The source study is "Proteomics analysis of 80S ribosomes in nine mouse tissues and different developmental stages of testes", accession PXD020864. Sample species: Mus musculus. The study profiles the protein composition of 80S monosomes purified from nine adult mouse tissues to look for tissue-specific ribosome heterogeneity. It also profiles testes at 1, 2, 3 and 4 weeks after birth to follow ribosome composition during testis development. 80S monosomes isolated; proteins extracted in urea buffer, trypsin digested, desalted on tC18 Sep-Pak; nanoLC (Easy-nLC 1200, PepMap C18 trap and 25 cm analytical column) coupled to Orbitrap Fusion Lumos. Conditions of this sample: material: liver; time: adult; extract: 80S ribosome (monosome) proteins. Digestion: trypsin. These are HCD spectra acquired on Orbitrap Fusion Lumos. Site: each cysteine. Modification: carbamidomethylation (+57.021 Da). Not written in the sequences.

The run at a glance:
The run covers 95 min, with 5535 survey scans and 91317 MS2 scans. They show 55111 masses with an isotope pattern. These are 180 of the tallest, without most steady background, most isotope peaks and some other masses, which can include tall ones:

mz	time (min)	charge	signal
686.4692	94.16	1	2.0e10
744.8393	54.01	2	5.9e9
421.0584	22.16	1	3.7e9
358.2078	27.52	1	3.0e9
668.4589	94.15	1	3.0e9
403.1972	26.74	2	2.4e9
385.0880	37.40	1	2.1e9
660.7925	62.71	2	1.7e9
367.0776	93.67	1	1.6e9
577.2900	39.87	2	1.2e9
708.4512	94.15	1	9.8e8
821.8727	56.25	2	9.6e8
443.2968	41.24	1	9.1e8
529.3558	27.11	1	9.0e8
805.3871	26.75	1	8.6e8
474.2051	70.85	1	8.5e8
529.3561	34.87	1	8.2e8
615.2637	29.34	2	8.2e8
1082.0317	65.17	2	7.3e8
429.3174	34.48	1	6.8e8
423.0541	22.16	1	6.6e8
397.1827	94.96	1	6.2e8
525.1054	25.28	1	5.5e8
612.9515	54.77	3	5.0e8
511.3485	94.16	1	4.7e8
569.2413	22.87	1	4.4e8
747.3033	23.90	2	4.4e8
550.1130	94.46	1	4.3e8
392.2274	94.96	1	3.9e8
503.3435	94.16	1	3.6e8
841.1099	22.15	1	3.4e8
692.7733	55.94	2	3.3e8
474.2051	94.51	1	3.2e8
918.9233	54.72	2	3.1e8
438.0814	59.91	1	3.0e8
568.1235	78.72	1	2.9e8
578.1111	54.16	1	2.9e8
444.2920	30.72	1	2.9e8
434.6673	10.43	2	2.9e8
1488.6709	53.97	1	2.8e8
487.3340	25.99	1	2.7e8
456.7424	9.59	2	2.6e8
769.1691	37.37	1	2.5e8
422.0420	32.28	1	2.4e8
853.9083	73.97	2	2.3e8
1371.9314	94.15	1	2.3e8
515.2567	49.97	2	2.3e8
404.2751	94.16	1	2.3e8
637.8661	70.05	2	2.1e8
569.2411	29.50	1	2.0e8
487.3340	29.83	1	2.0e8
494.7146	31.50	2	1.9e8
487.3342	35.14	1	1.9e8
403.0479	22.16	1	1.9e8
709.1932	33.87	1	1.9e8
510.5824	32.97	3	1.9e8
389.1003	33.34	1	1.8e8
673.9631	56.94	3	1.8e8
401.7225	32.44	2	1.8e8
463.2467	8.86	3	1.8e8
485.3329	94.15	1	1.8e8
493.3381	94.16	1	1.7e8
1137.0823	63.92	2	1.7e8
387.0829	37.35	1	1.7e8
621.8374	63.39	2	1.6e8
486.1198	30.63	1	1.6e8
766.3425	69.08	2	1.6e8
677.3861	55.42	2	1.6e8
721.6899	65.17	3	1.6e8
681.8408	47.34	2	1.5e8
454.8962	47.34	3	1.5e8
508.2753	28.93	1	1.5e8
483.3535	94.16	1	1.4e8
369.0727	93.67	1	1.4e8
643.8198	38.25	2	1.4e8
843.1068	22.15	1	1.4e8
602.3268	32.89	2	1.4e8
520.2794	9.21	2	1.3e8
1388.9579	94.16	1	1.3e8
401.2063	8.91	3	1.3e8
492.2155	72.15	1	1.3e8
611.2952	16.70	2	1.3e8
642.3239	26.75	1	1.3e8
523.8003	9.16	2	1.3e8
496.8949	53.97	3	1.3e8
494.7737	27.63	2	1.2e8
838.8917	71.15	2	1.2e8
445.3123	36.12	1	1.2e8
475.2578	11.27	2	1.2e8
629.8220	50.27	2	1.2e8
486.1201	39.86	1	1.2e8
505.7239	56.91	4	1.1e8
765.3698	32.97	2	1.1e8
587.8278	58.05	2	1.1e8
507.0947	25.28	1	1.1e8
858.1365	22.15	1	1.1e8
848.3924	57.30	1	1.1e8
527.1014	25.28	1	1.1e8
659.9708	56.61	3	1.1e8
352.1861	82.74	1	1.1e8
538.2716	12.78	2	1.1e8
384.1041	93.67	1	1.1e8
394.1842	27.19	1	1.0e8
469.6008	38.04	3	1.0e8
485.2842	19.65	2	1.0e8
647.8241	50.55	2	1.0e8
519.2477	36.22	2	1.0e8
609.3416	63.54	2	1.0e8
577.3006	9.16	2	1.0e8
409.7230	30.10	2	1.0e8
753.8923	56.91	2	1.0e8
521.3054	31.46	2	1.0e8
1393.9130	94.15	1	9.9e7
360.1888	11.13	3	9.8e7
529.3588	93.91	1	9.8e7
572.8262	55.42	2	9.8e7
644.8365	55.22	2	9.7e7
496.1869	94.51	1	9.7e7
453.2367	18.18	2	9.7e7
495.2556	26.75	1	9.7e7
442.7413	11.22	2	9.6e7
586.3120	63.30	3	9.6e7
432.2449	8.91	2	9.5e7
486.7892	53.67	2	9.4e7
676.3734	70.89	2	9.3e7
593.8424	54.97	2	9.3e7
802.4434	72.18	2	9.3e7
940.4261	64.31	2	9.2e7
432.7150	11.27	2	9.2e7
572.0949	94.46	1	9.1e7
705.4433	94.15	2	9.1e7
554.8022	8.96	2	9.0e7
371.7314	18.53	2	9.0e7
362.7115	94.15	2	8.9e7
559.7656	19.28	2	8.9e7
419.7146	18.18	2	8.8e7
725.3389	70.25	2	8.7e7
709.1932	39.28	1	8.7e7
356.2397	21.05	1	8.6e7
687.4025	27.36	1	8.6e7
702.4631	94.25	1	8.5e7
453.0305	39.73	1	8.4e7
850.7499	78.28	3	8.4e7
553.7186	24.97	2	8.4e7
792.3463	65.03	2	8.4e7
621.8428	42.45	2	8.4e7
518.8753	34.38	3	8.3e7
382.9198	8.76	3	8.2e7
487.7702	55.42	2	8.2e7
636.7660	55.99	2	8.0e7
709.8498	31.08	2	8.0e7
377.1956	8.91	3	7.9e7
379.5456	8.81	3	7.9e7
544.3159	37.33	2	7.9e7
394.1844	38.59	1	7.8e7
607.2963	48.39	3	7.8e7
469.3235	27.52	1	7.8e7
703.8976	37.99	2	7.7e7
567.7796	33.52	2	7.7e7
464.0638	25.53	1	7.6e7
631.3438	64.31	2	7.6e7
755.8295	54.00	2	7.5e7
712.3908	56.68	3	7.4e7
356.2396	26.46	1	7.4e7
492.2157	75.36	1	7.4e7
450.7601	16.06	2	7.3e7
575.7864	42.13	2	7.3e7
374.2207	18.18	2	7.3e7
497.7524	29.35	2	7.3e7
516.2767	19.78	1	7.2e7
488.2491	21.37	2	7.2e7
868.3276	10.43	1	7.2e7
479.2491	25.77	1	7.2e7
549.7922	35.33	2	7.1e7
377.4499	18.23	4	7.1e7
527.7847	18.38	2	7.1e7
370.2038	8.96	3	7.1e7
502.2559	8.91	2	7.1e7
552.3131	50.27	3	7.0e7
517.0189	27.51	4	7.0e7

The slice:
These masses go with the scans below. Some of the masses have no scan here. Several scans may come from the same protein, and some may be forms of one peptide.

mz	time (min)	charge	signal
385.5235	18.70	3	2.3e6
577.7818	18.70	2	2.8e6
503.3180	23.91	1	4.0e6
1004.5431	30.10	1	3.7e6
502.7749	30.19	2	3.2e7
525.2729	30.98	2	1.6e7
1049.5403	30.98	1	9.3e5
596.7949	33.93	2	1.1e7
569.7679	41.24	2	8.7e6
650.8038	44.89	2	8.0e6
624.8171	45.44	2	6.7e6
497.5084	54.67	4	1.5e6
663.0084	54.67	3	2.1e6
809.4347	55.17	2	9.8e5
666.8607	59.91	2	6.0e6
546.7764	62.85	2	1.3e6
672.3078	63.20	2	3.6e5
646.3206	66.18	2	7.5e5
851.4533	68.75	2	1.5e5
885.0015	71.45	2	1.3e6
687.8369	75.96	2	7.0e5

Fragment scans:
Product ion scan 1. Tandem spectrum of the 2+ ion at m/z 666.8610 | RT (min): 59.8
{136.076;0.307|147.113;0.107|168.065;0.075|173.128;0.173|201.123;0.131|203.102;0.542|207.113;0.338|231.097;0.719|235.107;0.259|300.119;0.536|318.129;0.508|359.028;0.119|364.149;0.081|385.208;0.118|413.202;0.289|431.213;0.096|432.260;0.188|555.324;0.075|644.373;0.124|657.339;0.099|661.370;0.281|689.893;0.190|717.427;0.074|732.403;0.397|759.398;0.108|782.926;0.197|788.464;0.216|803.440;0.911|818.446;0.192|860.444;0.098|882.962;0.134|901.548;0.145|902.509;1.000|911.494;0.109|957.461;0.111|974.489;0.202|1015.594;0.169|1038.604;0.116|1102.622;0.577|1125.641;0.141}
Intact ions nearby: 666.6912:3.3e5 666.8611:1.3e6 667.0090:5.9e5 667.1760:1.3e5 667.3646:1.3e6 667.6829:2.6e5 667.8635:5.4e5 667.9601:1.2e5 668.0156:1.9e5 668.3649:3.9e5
Ion assignments: 147.113 is y1; 432.260 is y3; 661.370 is y5; 732.403 is y6; 803.440 is y7; 902.509 is y8; 1015.594 is y9; 1102.622 is y10; 231.097 is b2; 318.129 is b3; 431.213 is b4; 300.119 is b3-H2O; 413.202 is b4-H2O; 203.102 is a2; 173.128 is SI-CO internal; 201.123 is SI internal
Likeliest peptide: TESIVAATQWVK - near certain
Likely interfering peptide: YAEAGEGPVSHLATTVLQR [z=3] - 235.107 is b2; 364.149 is b3; 717.427 is y6; 788.464 is y7; 901.548 is y8; 1038.604 is y9; 1125.641 is y10

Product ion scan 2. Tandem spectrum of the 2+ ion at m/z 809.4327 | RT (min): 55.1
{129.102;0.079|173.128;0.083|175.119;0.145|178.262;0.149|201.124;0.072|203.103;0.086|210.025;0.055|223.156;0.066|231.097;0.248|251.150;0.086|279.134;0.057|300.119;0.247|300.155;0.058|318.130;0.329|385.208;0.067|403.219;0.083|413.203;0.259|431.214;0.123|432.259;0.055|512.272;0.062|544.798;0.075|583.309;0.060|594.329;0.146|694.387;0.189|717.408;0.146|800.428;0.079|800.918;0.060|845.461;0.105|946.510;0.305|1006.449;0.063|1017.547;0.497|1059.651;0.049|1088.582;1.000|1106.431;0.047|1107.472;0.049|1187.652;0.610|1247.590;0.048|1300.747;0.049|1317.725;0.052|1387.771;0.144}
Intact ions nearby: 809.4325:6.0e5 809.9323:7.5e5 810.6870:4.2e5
Against scan 1, the neutral mass is about 285.14 Da heavier. The peaks in common include scan 1's b2, b3 and b4. Shifted by that mass: that scan's y1 to 432.259 (y3 here), y3 to 717.408 (y5 here), y5 to 946.510 (y7 here), y6 to 1017.547 (y8 here), y7 to 1088.582 (y9 here).
Ion assignments: 175.119 is y1; 432.259 is y3; 717.408 is y5; 845.461 is y6; 946.510 is y7; 1017.547 is y8; 1088.582 is y9; 544.798 is y9 2+; 1187.652 is y10; 594.329 is y10 2+; 1300.747 is y11; 1387.771 is y12; 694.387 is y12 2+; 231.097 is b2; 318.130 is b3; 431.214 is b4; 300.119 is b3-H2O; 413.203 is b4-H2O; 512.272 is b5-H2O; 583.309 is b6-H2O; 203.103 is a2; 403.219 is a4; 800.428 is parent-H2O 2+; 800.918 is parent-NH3 2+; 173.128 is SI-CO internal; 201.124 is SI internal
Likeliest peptide: TESIVAATQWVKER - near certain

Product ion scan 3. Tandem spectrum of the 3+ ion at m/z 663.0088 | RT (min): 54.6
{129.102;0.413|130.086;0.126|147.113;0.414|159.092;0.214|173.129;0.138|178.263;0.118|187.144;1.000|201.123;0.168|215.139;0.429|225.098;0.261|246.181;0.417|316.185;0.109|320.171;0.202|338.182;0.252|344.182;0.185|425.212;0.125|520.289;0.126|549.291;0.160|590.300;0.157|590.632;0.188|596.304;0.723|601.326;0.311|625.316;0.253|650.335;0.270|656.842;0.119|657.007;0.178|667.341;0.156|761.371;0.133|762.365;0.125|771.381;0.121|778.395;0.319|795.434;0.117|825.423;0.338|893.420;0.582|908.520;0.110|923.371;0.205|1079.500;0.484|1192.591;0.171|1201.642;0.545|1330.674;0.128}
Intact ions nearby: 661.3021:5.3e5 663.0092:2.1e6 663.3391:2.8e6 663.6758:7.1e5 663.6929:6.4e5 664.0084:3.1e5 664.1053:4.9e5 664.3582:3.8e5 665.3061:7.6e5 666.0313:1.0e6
Ion assignments: 147.113 is y1; 246.181 is y2; 549.291 is y5; 650.335 is y6; 778.395 is y7; 893.420 is y8; 1079.500 is y9; 1192.591 is y10; 825.423 is y14 2+; 596.304 is y15 3+; 625.316 is y16 3+; 201.123 is b2; 338.182 is b3; 425.212 is b4; 667.341 is b6; 795.434 is b7; 908.520 is b8; 129.102 is y1-H2O; 130.086 is y1-NH3; 761.371 is y7-NH3; 320.171 is b3-H2O; 520.289 is b5-H2O; 173.129 is a2; 657.007 is parent-H2O 3+; 225.098 is SH internal; 159.092 is imm W
Likeliest peptide: LSHSIEKLWDQTSSEVK - near certain

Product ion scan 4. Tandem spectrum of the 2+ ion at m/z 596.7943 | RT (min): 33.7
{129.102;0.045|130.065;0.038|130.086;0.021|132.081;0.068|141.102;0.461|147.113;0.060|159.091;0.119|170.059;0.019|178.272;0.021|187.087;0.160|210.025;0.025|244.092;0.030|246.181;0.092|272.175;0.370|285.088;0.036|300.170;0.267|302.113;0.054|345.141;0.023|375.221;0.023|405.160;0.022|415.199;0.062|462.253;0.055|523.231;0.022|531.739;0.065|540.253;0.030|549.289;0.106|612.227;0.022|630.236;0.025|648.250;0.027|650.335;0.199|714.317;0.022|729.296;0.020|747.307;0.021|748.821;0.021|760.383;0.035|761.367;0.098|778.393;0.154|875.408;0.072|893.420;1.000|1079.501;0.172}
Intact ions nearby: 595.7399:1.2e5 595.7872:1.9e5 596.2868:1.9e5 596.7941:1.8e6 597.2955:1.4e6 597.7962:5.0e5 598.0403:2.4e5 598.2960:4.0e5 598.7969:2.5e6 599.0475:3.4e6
Against scan 3, this peptide measures about 794.43 Da lighter. The peaks in common include scan 3's y1, y2, y5, y6, y7, y8 and y9.
Ion assignments: 147.113 is y1; 246.181 is y2; 375.221 is y3; 462.253 is y4; 549.289 is y5; 650.335 is y6; 778.393 is y7; 893.420 is y8; 1079.501 is y9; 540.253 is y9 2+; 300.170 is b2; 415.199 is b3; 129.102 is y1-H2O; 130.086 is y1-NH3; 760.383 is y7-H2O; 761.367 is y7-NH3; 875.408 is y8-H2O; 531.739 is y9-NH3 2+; 272.175 is a2; 244.092 is DQ internal; 302.113 is WD internal; 345.141 is DQT internal; 405.160 is TSSE internal; 159.091 is imm W
Likeliest peptide: LWDQTSSEVK - near certain

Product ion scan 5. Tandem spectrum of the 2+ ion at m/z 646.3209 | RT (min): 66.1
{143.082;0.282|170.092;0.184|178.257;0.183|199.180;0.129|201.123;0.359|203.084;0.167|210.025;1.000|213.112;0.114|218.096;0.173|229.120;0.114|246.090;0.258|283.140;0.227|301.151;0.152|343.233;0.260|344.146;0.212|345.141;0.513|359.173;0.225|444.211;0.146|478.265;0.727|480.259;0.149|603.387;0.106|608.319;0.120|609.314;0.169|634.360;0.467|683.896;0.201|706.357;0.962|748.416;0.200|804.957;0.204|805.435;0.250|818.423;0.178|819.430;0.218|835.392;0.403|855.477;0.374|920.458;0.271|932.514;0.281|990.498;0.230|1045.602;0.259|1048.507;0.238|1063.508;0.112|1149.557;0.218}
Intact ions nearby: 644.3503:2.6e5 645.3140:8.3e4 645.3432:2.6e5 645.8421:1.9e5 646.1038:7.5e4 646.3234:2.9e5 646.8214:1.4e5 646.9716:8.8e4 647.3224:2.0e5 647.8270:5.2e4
Ion assignments: 478.265 is y4; 609.314 is y5; 706.357 is y6; 805.435 is y7; 920.458 is y8; 1048.507 is y10; 1149.557 is y11; 143.082 is b1; 301.151 is b3; 201.123 is y2-NH3; 283.140 is b3-H2O; 345.141 is TGAD internal
Likeliest peptide: (carb)-VTGADVPMPYAK - very likely

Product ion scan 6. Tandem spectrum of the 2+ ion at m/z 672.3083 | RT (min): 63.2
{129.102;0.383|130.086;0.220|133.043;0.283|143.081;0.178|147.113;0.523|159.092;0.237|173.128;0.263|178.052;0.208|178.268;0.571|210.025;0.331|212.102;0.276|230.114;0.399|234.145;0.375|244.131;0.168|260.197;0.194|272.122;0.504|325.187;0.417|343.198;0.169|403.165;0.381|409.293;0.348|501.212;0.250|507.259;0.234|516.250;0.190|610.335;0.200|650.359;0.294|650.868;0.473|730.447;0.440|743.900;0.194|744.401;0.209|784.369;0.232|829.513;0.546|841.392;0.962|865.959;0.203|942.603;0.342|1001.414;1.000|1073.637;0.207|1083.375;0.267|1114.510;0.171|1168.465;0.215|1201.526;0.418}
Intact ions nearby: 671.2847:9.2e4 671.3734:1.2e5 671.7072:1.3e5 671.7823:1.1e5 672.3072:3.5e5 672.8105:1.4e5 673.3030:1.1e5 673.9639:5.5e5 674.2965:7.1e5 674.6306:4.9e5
Ion assignments: 147.113 is y1; 234.145 is y2; 507.259 is y4; 784.369 is y7; 841.392 is y8; 1001.414 is y9; 501.212 is y9 2+; 1114.510 is y10; 1201.526 is y11; 143.081 is b1; 230.114 is b2; 343.198 is b3; 129.102 is y1-H2O; 130.086 is y1-NH3; 212.102 is b2-H2O; 325.187 is b3-H2O; 133.043 is imm C(cam)
Likeliest peptide: (carb)-VSLCGGGYCISK - very likely

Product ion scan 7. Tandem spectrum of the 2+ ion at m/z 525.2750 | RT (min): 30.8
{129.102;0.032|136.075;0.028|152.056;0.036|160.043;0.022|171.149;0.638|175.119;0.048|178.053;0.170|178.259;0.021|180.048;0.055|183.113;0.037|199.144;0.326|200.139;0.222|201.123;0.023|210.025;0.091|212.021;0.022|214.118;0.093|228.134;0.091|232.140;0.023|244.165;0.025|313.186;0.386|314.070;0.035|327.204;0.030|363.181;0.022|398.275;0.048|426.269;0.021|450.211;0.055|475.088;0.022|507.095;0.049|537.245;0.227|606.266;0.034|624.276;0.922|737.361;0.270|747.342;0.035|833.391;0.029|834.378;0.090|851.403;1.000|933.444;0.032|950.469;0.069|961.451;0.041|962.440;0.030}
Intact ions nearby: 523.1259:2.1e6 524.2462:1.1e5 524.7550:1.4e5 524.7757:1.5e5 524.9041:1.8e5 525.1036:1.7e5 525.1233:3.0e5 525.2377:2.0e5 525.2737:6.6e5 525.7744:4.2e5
Ion assignments: 175.119 is y1; 232.140 is y2; 363.181 is y3; 450.211 is y4; 537.245 is y5; 624.276 is y6; 737.361 is y7; 851.403 is y8; 950.469 is y9; 199.144 is b2; 313.186 is b3; 426.269 is b4; 606.266 is y6-H2O; 833.391 is y8-H2O; 834.378 is y8-NH3; 933.444 is y9-NH3; 171.149 is a2; 398.275 is a4; 183.113 is IS-H2O internal; 200.139 is NI-CO internal; 201.123 is IS internal; 214.118 is VN internal; 228.134 is NI internal; 327.204 is VNI internal
Likeliest peptide: VVNISSSMGR - near certain

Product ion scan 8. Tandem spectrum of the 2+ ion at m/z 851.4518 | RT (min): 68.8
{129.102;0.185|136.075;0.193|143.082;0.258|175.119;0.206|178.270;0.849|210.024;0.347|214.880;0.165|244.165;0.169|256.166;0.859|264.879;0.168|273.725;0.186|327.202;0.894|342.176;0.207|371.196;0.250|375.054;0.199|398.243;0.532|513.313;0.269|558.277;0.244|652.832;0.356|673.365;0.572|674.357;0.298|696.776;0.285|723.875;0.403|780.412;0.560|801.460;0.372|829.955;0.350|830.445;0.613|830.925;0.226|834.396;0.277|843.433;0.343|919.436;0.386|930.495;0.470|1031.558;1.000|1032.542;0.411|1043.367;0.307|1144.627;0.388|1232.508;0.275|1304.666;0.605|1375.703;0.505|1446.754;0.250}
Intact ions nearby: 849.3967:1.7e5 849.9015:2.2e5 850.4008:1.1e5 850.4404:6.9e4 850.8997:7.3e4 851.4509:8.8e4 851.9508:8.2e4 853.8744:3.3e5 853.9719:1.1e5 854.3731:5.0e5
Ion assignments: 175.119 is y1; 673.365 is y6; 801.460 is y7; 930.495 is y8; 1031.558 is y9; 1144.627 is y10; 1304.666 is y11; 652.832 is y11 2+; 1375.703 is y12; 1446.754 is y13; 723.875 is y13 2+; 780.412 is y14 2+; 143.082 is b1; 256.166 is b2; 327.202 is b3; 398.243 is b4; 558.277 is b5; 371.196 is EQL internal
Likeliest peptide: (carb)-VLAACLTEKGAEQLR - very likely

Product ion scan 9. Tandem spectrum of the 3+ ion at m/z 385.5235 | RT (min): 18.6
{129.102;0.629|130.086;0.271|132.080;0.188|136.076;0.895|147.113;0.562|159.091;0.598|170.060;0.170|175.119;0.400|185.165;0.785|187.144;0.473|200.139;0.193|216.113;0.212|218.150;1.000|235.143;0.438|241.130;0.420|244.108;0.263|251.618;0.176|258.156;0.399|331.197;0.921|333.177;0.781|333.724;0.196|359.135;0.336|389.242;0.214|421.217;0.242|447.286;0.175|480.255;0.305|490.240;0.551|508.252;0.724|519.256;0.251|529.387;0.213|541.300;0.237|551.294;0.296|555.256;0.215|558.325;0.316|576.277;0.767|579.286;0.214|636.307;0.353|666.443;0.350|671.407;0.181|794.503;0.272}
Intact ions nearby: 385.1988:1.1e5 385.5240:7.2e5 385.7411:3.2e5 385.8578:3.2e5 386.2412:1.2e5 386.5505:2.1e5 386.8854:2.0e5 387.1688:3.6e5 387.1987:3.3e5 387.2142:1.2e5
Ion assignments: 147.113 is y1; 218.150 is y2; 333.177 is y3; 519.256 is y4; 576.277 is y5; 258.156 is b2; 421.217 is b3; 508.252 is b4; 579.286 is b5; 636.307 is b6; 129.102 is y1-H2O; 130.086 is y1-NH3; 200.139 is y2-H2O; 251.618 is y4-NH3 2+; 241.130 is b2-NH3; 490.240 is b4-H2O; 480.255 is a4; 551.294 is a5; 216.113 is GW-CO internal; 244.108 is GW internal; 359.135 is GWD internal; 136.076 is imm Y; 159.091 is imm W
Likeliest peptide: TRYSAGWDAK - near certain

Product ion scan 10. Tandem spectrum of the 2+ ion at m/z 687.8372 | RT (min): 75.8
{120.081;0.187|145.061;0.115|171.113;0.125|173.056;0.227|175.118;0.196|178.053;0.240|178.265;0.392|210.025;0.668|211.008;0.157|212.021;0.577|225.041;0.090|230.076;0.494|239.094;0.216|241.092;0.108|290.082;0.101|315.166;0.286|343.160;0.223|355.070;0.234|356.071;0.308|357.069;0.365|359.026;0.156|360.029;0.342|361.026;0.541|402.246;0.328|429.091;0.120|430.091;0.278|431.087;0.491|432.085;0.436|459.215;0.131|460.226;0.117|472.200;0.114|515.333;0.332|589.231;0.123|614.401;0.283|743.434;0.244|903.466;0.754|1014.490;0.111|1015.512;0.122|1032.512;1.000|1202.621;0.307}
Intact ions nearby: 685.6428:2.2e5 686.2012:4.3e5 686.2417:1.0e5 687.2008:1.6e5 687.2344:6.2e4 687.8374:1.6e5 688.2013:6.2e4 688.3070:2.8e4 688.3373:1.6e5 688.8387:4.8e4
Ion assignments: 175.118 is y1; 402.246 is y3; 515.333 is y4; 614.401 is y5; 743.434 is y6; 903.466 is y7; 1032.512 is y8; 1202.621 is y10; 173.056 is b1; 230.076 is b2; 343.160 is b3; 472.200 is b4; 1014.490 is y8-H2O; 145.061 is a1; 315.166 is a3; 171.113 is GI internal; 290.082 is EC internal
Likeliest peptide: (carb)-EGIECEVINLR - very likely

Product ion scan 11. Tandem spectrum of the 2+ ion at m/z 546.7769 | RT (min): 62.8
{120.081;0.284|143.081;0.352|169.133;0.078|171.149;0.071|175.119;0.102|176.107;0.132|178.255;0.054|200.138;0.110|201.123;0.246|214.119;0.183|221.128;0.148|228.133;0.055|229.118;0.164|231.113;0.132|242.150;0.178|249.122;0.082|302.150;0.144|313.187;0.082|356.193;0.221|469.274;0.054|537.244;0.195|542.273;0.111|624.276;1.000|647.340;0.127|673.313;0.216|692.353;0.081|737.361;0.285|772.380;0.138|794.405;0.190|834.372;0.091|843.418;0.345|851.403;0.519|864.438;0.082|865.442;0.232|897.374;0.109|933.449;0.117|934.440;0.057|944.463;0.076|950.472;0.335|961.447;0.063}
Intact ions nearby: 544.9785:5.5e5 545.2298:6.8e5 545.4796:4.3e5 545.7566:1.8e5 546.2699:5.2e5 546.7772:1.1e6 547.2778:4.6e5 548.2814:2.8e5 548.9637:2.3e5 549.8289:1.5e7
Compared with scan 7, this peptide measures about 43.00 Da heavier. Recurring here: that scan's y1, y5, y6, y7, y8 and y9. Moved by the same mass: that scan's b2 to 242.150, b3 to 356.193, b4 to 469.274.
Ion assignments: 175.119 is y1; 537.244 is y5; 624.276 is y6; 737.361 is y7; 851.403 is y8; 950.472 is y9; 143.081 is b1; 242.150 is b2; 356.193 is b3; 469.274 is b4; 834.372 is y8-NH3; 933.449 is y9-NH3; 200.138 is NI-CO internal; 201.123 is IS internal; 214.119 is VN internal; 228.133 is NI internal
Likeliest peptide: (carb)-VVNISSSMGR - very likely

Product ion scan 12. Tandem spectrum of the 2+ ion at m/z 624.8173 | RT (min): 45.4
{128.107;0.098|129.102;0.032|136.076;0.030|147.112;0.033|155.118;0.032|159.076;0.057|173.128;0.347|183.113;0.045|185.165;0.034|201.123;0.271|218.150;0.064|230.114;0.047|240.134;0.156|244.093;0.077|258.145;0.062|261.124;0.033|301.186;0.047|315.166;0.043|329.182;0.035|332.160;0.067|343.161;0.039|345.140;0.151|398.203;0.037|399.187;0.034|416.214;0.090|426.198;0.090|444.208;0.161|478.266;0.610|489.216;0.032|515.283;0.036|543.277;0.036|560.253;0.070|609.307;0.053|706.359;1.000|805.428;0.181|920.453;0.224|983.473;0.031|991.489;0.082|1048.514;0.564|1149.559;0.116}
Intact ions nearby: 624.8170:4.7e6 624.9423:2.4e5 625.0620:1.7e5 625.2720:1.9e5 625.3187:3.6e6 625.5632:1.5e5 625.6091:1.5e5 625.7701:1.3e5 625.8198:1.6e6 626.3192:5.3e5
Compared with scan 5, this peptide measures about 43.01 Da lighter. Shared peaks include scan 5's y4, y5, y6, y7, y8, y10 and y11. Shifted by that mass: that scan's b3 to 258.145.
Ion assignments: 147.112 is y1; 218.150 is y2; 478.266 is y4; 609.307 is y5; 706.359 is y6; 805.428 is y7; 920.453 is y8; 991.489 is y9; 1048.514 is y10; 1149.559 is y11; 201.123 is b2; 258.145 is b3; 329.182 is b4; 444.208 is b5; 543.277 is b6; 129.102 is y1-H2O; 183.113 is b2-H2O; 240.134 is b3-H2O; 426.198 is b5-H2O; 173.128 is a2; 301.186 is a4; 416.214 is a5; 515.283 is a6; 159.076 is TG internal; 230.114 is TGA internal; 244.093 is GAD internal; 261.124 is PY internal; 332.160 is PYA internal; 343.161 is GADV internal; 345.140 is TGAD internal; 489.216 is PMPY internal; 560.253 is PMPYA internal; 136.076 is imm Y
Likeliest peptide: VTGADVPMPYAK - near certain

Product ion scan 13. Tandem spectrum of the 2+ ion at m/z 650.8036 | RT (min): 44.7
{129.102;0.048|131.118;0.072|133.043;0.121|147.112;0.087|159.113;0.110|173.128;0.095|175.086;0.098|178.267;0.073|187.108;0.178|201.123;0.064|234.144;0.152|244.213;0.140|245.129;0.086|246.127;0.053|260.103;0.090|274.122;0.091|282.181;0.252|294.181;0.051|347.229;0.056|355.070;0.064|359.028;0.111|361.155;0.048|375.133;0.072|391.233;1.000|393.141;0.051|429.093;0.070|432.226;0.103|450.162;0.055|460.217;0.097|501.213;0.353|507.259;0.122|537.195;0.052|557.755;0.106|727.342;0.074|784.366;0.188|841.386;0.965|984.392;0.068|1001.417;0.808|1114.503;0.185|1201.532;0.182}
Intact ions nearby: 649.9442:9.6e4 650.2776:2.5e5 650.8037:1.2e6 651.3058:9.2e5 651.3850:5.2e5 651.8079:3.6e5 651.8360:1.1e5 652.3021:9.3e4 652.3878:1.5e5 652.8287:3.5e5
Compared with scan 6, the neutral mass is about 43.01 Da lighter. Recurring here: scan 6's y2, y4, y7, y8, y9, y9 2+, y10 and y11. Moved by the same mass: that scan's b2 to 187.108.
Ion assignments: 147.112 is y1; 234.144 is y2; 347.229 is y3; 507.259 is y4; 727.342 is y6; 784.366 is y7; 841.386 is y8; 1001.417 is y9; 501.213 is y9 2+; 1114.503 is y10; 557.755 is y10 2+; 1201.532 is y11; 187.108 is b2; 129.102 is y1-H2O; 984.392 is y9-NH3; 282.181 is b3-H2O; 159.113 is a2; 173.128 is SL-CO internal; 201.123 is SL internal; 246.127 is LC-CO internal; 274.122 is LC internal; 361.155 is SLC internal; 133.043 is imm C(cam)
Likeliest peptide: VSLCGGGYCISK - near certain

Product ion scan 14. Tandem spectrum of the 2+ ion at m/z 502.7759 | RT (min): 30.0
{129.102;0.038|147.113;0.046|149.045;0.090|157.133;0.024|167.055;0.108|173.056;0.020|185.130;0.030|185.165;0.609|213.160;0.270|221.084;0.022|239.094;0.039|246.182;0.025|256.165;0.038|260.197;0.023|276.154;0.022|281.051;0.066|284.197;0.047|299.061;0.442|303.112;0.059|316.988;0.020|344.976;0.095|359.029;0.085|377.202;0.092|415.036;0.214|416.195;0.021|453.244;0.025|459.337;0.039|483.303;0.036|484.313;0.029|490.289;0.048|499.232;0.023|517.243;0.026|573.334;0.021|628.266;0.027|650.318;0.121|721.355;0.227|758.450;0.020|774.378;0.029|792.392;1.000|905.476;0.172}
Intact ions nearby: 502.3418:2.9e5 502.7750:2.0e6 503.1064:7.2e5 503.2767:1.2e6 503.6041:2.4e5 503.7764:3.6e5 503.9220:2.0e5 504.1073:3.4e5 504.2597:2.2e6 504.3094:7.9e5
Ion assignments: 147.113 is y1; 276.154 is y2; 377.202 is y3; 490.289 is y4; 650.318 is y5; 721.355 is y6; 792.392 is y7; 905.476 is y8; 453.244 is y8 2+; 213.160 is b2; 284.197 is b3; 129.102 is y1-H2O; 774.378 is y7-H2O; 185.165 is a2; 157.133 is LA-CO internal; 185.130 is LA internal; 256.165 is LAA internal; 303.112 is AAC internal; 416.195 is LAAC internal
Likeliest peptide: VLAACLTEK - near certain

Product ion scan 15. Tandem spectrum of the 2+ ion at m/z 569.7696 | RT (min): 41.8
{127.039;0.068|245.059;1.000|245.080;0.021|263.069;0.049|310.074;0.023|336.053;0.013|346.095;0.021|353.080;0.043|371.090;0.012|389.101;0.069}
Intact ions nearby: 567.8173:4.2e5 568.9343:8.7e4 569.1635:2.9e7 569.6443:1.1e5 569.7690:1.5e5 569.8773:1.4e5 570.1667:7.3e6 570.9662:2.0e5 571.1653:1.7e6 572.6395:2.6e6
Ion assignments: no assignments
Likeliest peptide: not identified

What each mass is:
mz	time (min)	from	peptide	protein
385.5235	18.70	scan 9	TRYSAGWDAK	Rdh7 (or a close relative)
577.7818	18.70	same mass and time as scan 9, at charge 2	TRYSAGWDAK	Rdh7 (or a close relative)
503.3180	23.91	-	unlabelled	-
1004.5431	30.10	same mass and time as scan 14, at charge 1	VLAACLTEK	Rdh7 (or a close relative)
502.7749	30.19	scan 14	VLAACLTEK	Rdh7 (or a close relative)
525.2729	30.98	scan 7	VVNISSSMGR	Rdh7
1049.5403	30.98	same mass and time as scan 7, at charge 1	VVNISSSMGR	Rdh7
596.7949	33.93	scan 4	LWDQTSSEVK	Rdh7
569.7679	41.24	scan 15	unlabelled	-
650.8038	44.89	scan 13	VSLCGGGYCISK	Rdh7
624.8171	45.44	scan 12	VTGADVPMPYAK	Pdhb
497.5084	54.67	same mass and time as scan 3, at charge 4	LSHSIEKLWDQTSSEVK	Rdh7
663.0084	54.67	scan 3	LSHSIEKLWDQTSSEVK	Rdh7
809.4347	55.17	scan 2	TESIVAATQWVKER	Rdh7 (or a close relative)
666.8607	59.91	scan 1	TESIVAATQWVK	Rdh7 (or a close relative)
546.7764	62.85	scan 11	(carb)-VVNISSSMGR	Rdh7
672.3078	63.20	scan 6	(carb)-VSLCGGGYCISK	Rdh7
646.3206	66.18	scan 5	(carb)-VTGADVPMPYAK	Pdhb
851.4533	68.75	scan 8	(carb)-VLAACLTEKGAEQLR	Rdh7
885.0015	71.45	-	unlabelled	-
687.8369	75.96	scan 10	(carb)-EGIECEVINLR	Pdhb

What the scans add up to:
- Scans 1, 2, 3, 4, 6, 7, 8, 9, 11, 13 and 14: 9 peptides of Retinol dehydrogenase 7 (Rdh7, O88451). These scans cover residues 56-70, 87-100, 158-179, 218-234 and 278-287 of its 316 residues. 4 of the peptides could also come from a close relative.
- Scans 5, 10 and 12: 2 peptides of Pyruvate dehydrogenase E1 component subunit beta, mitochondrial (Pdhb, Q9D051). These scans cover residues 259-269 and 325-336 of its 359 residues.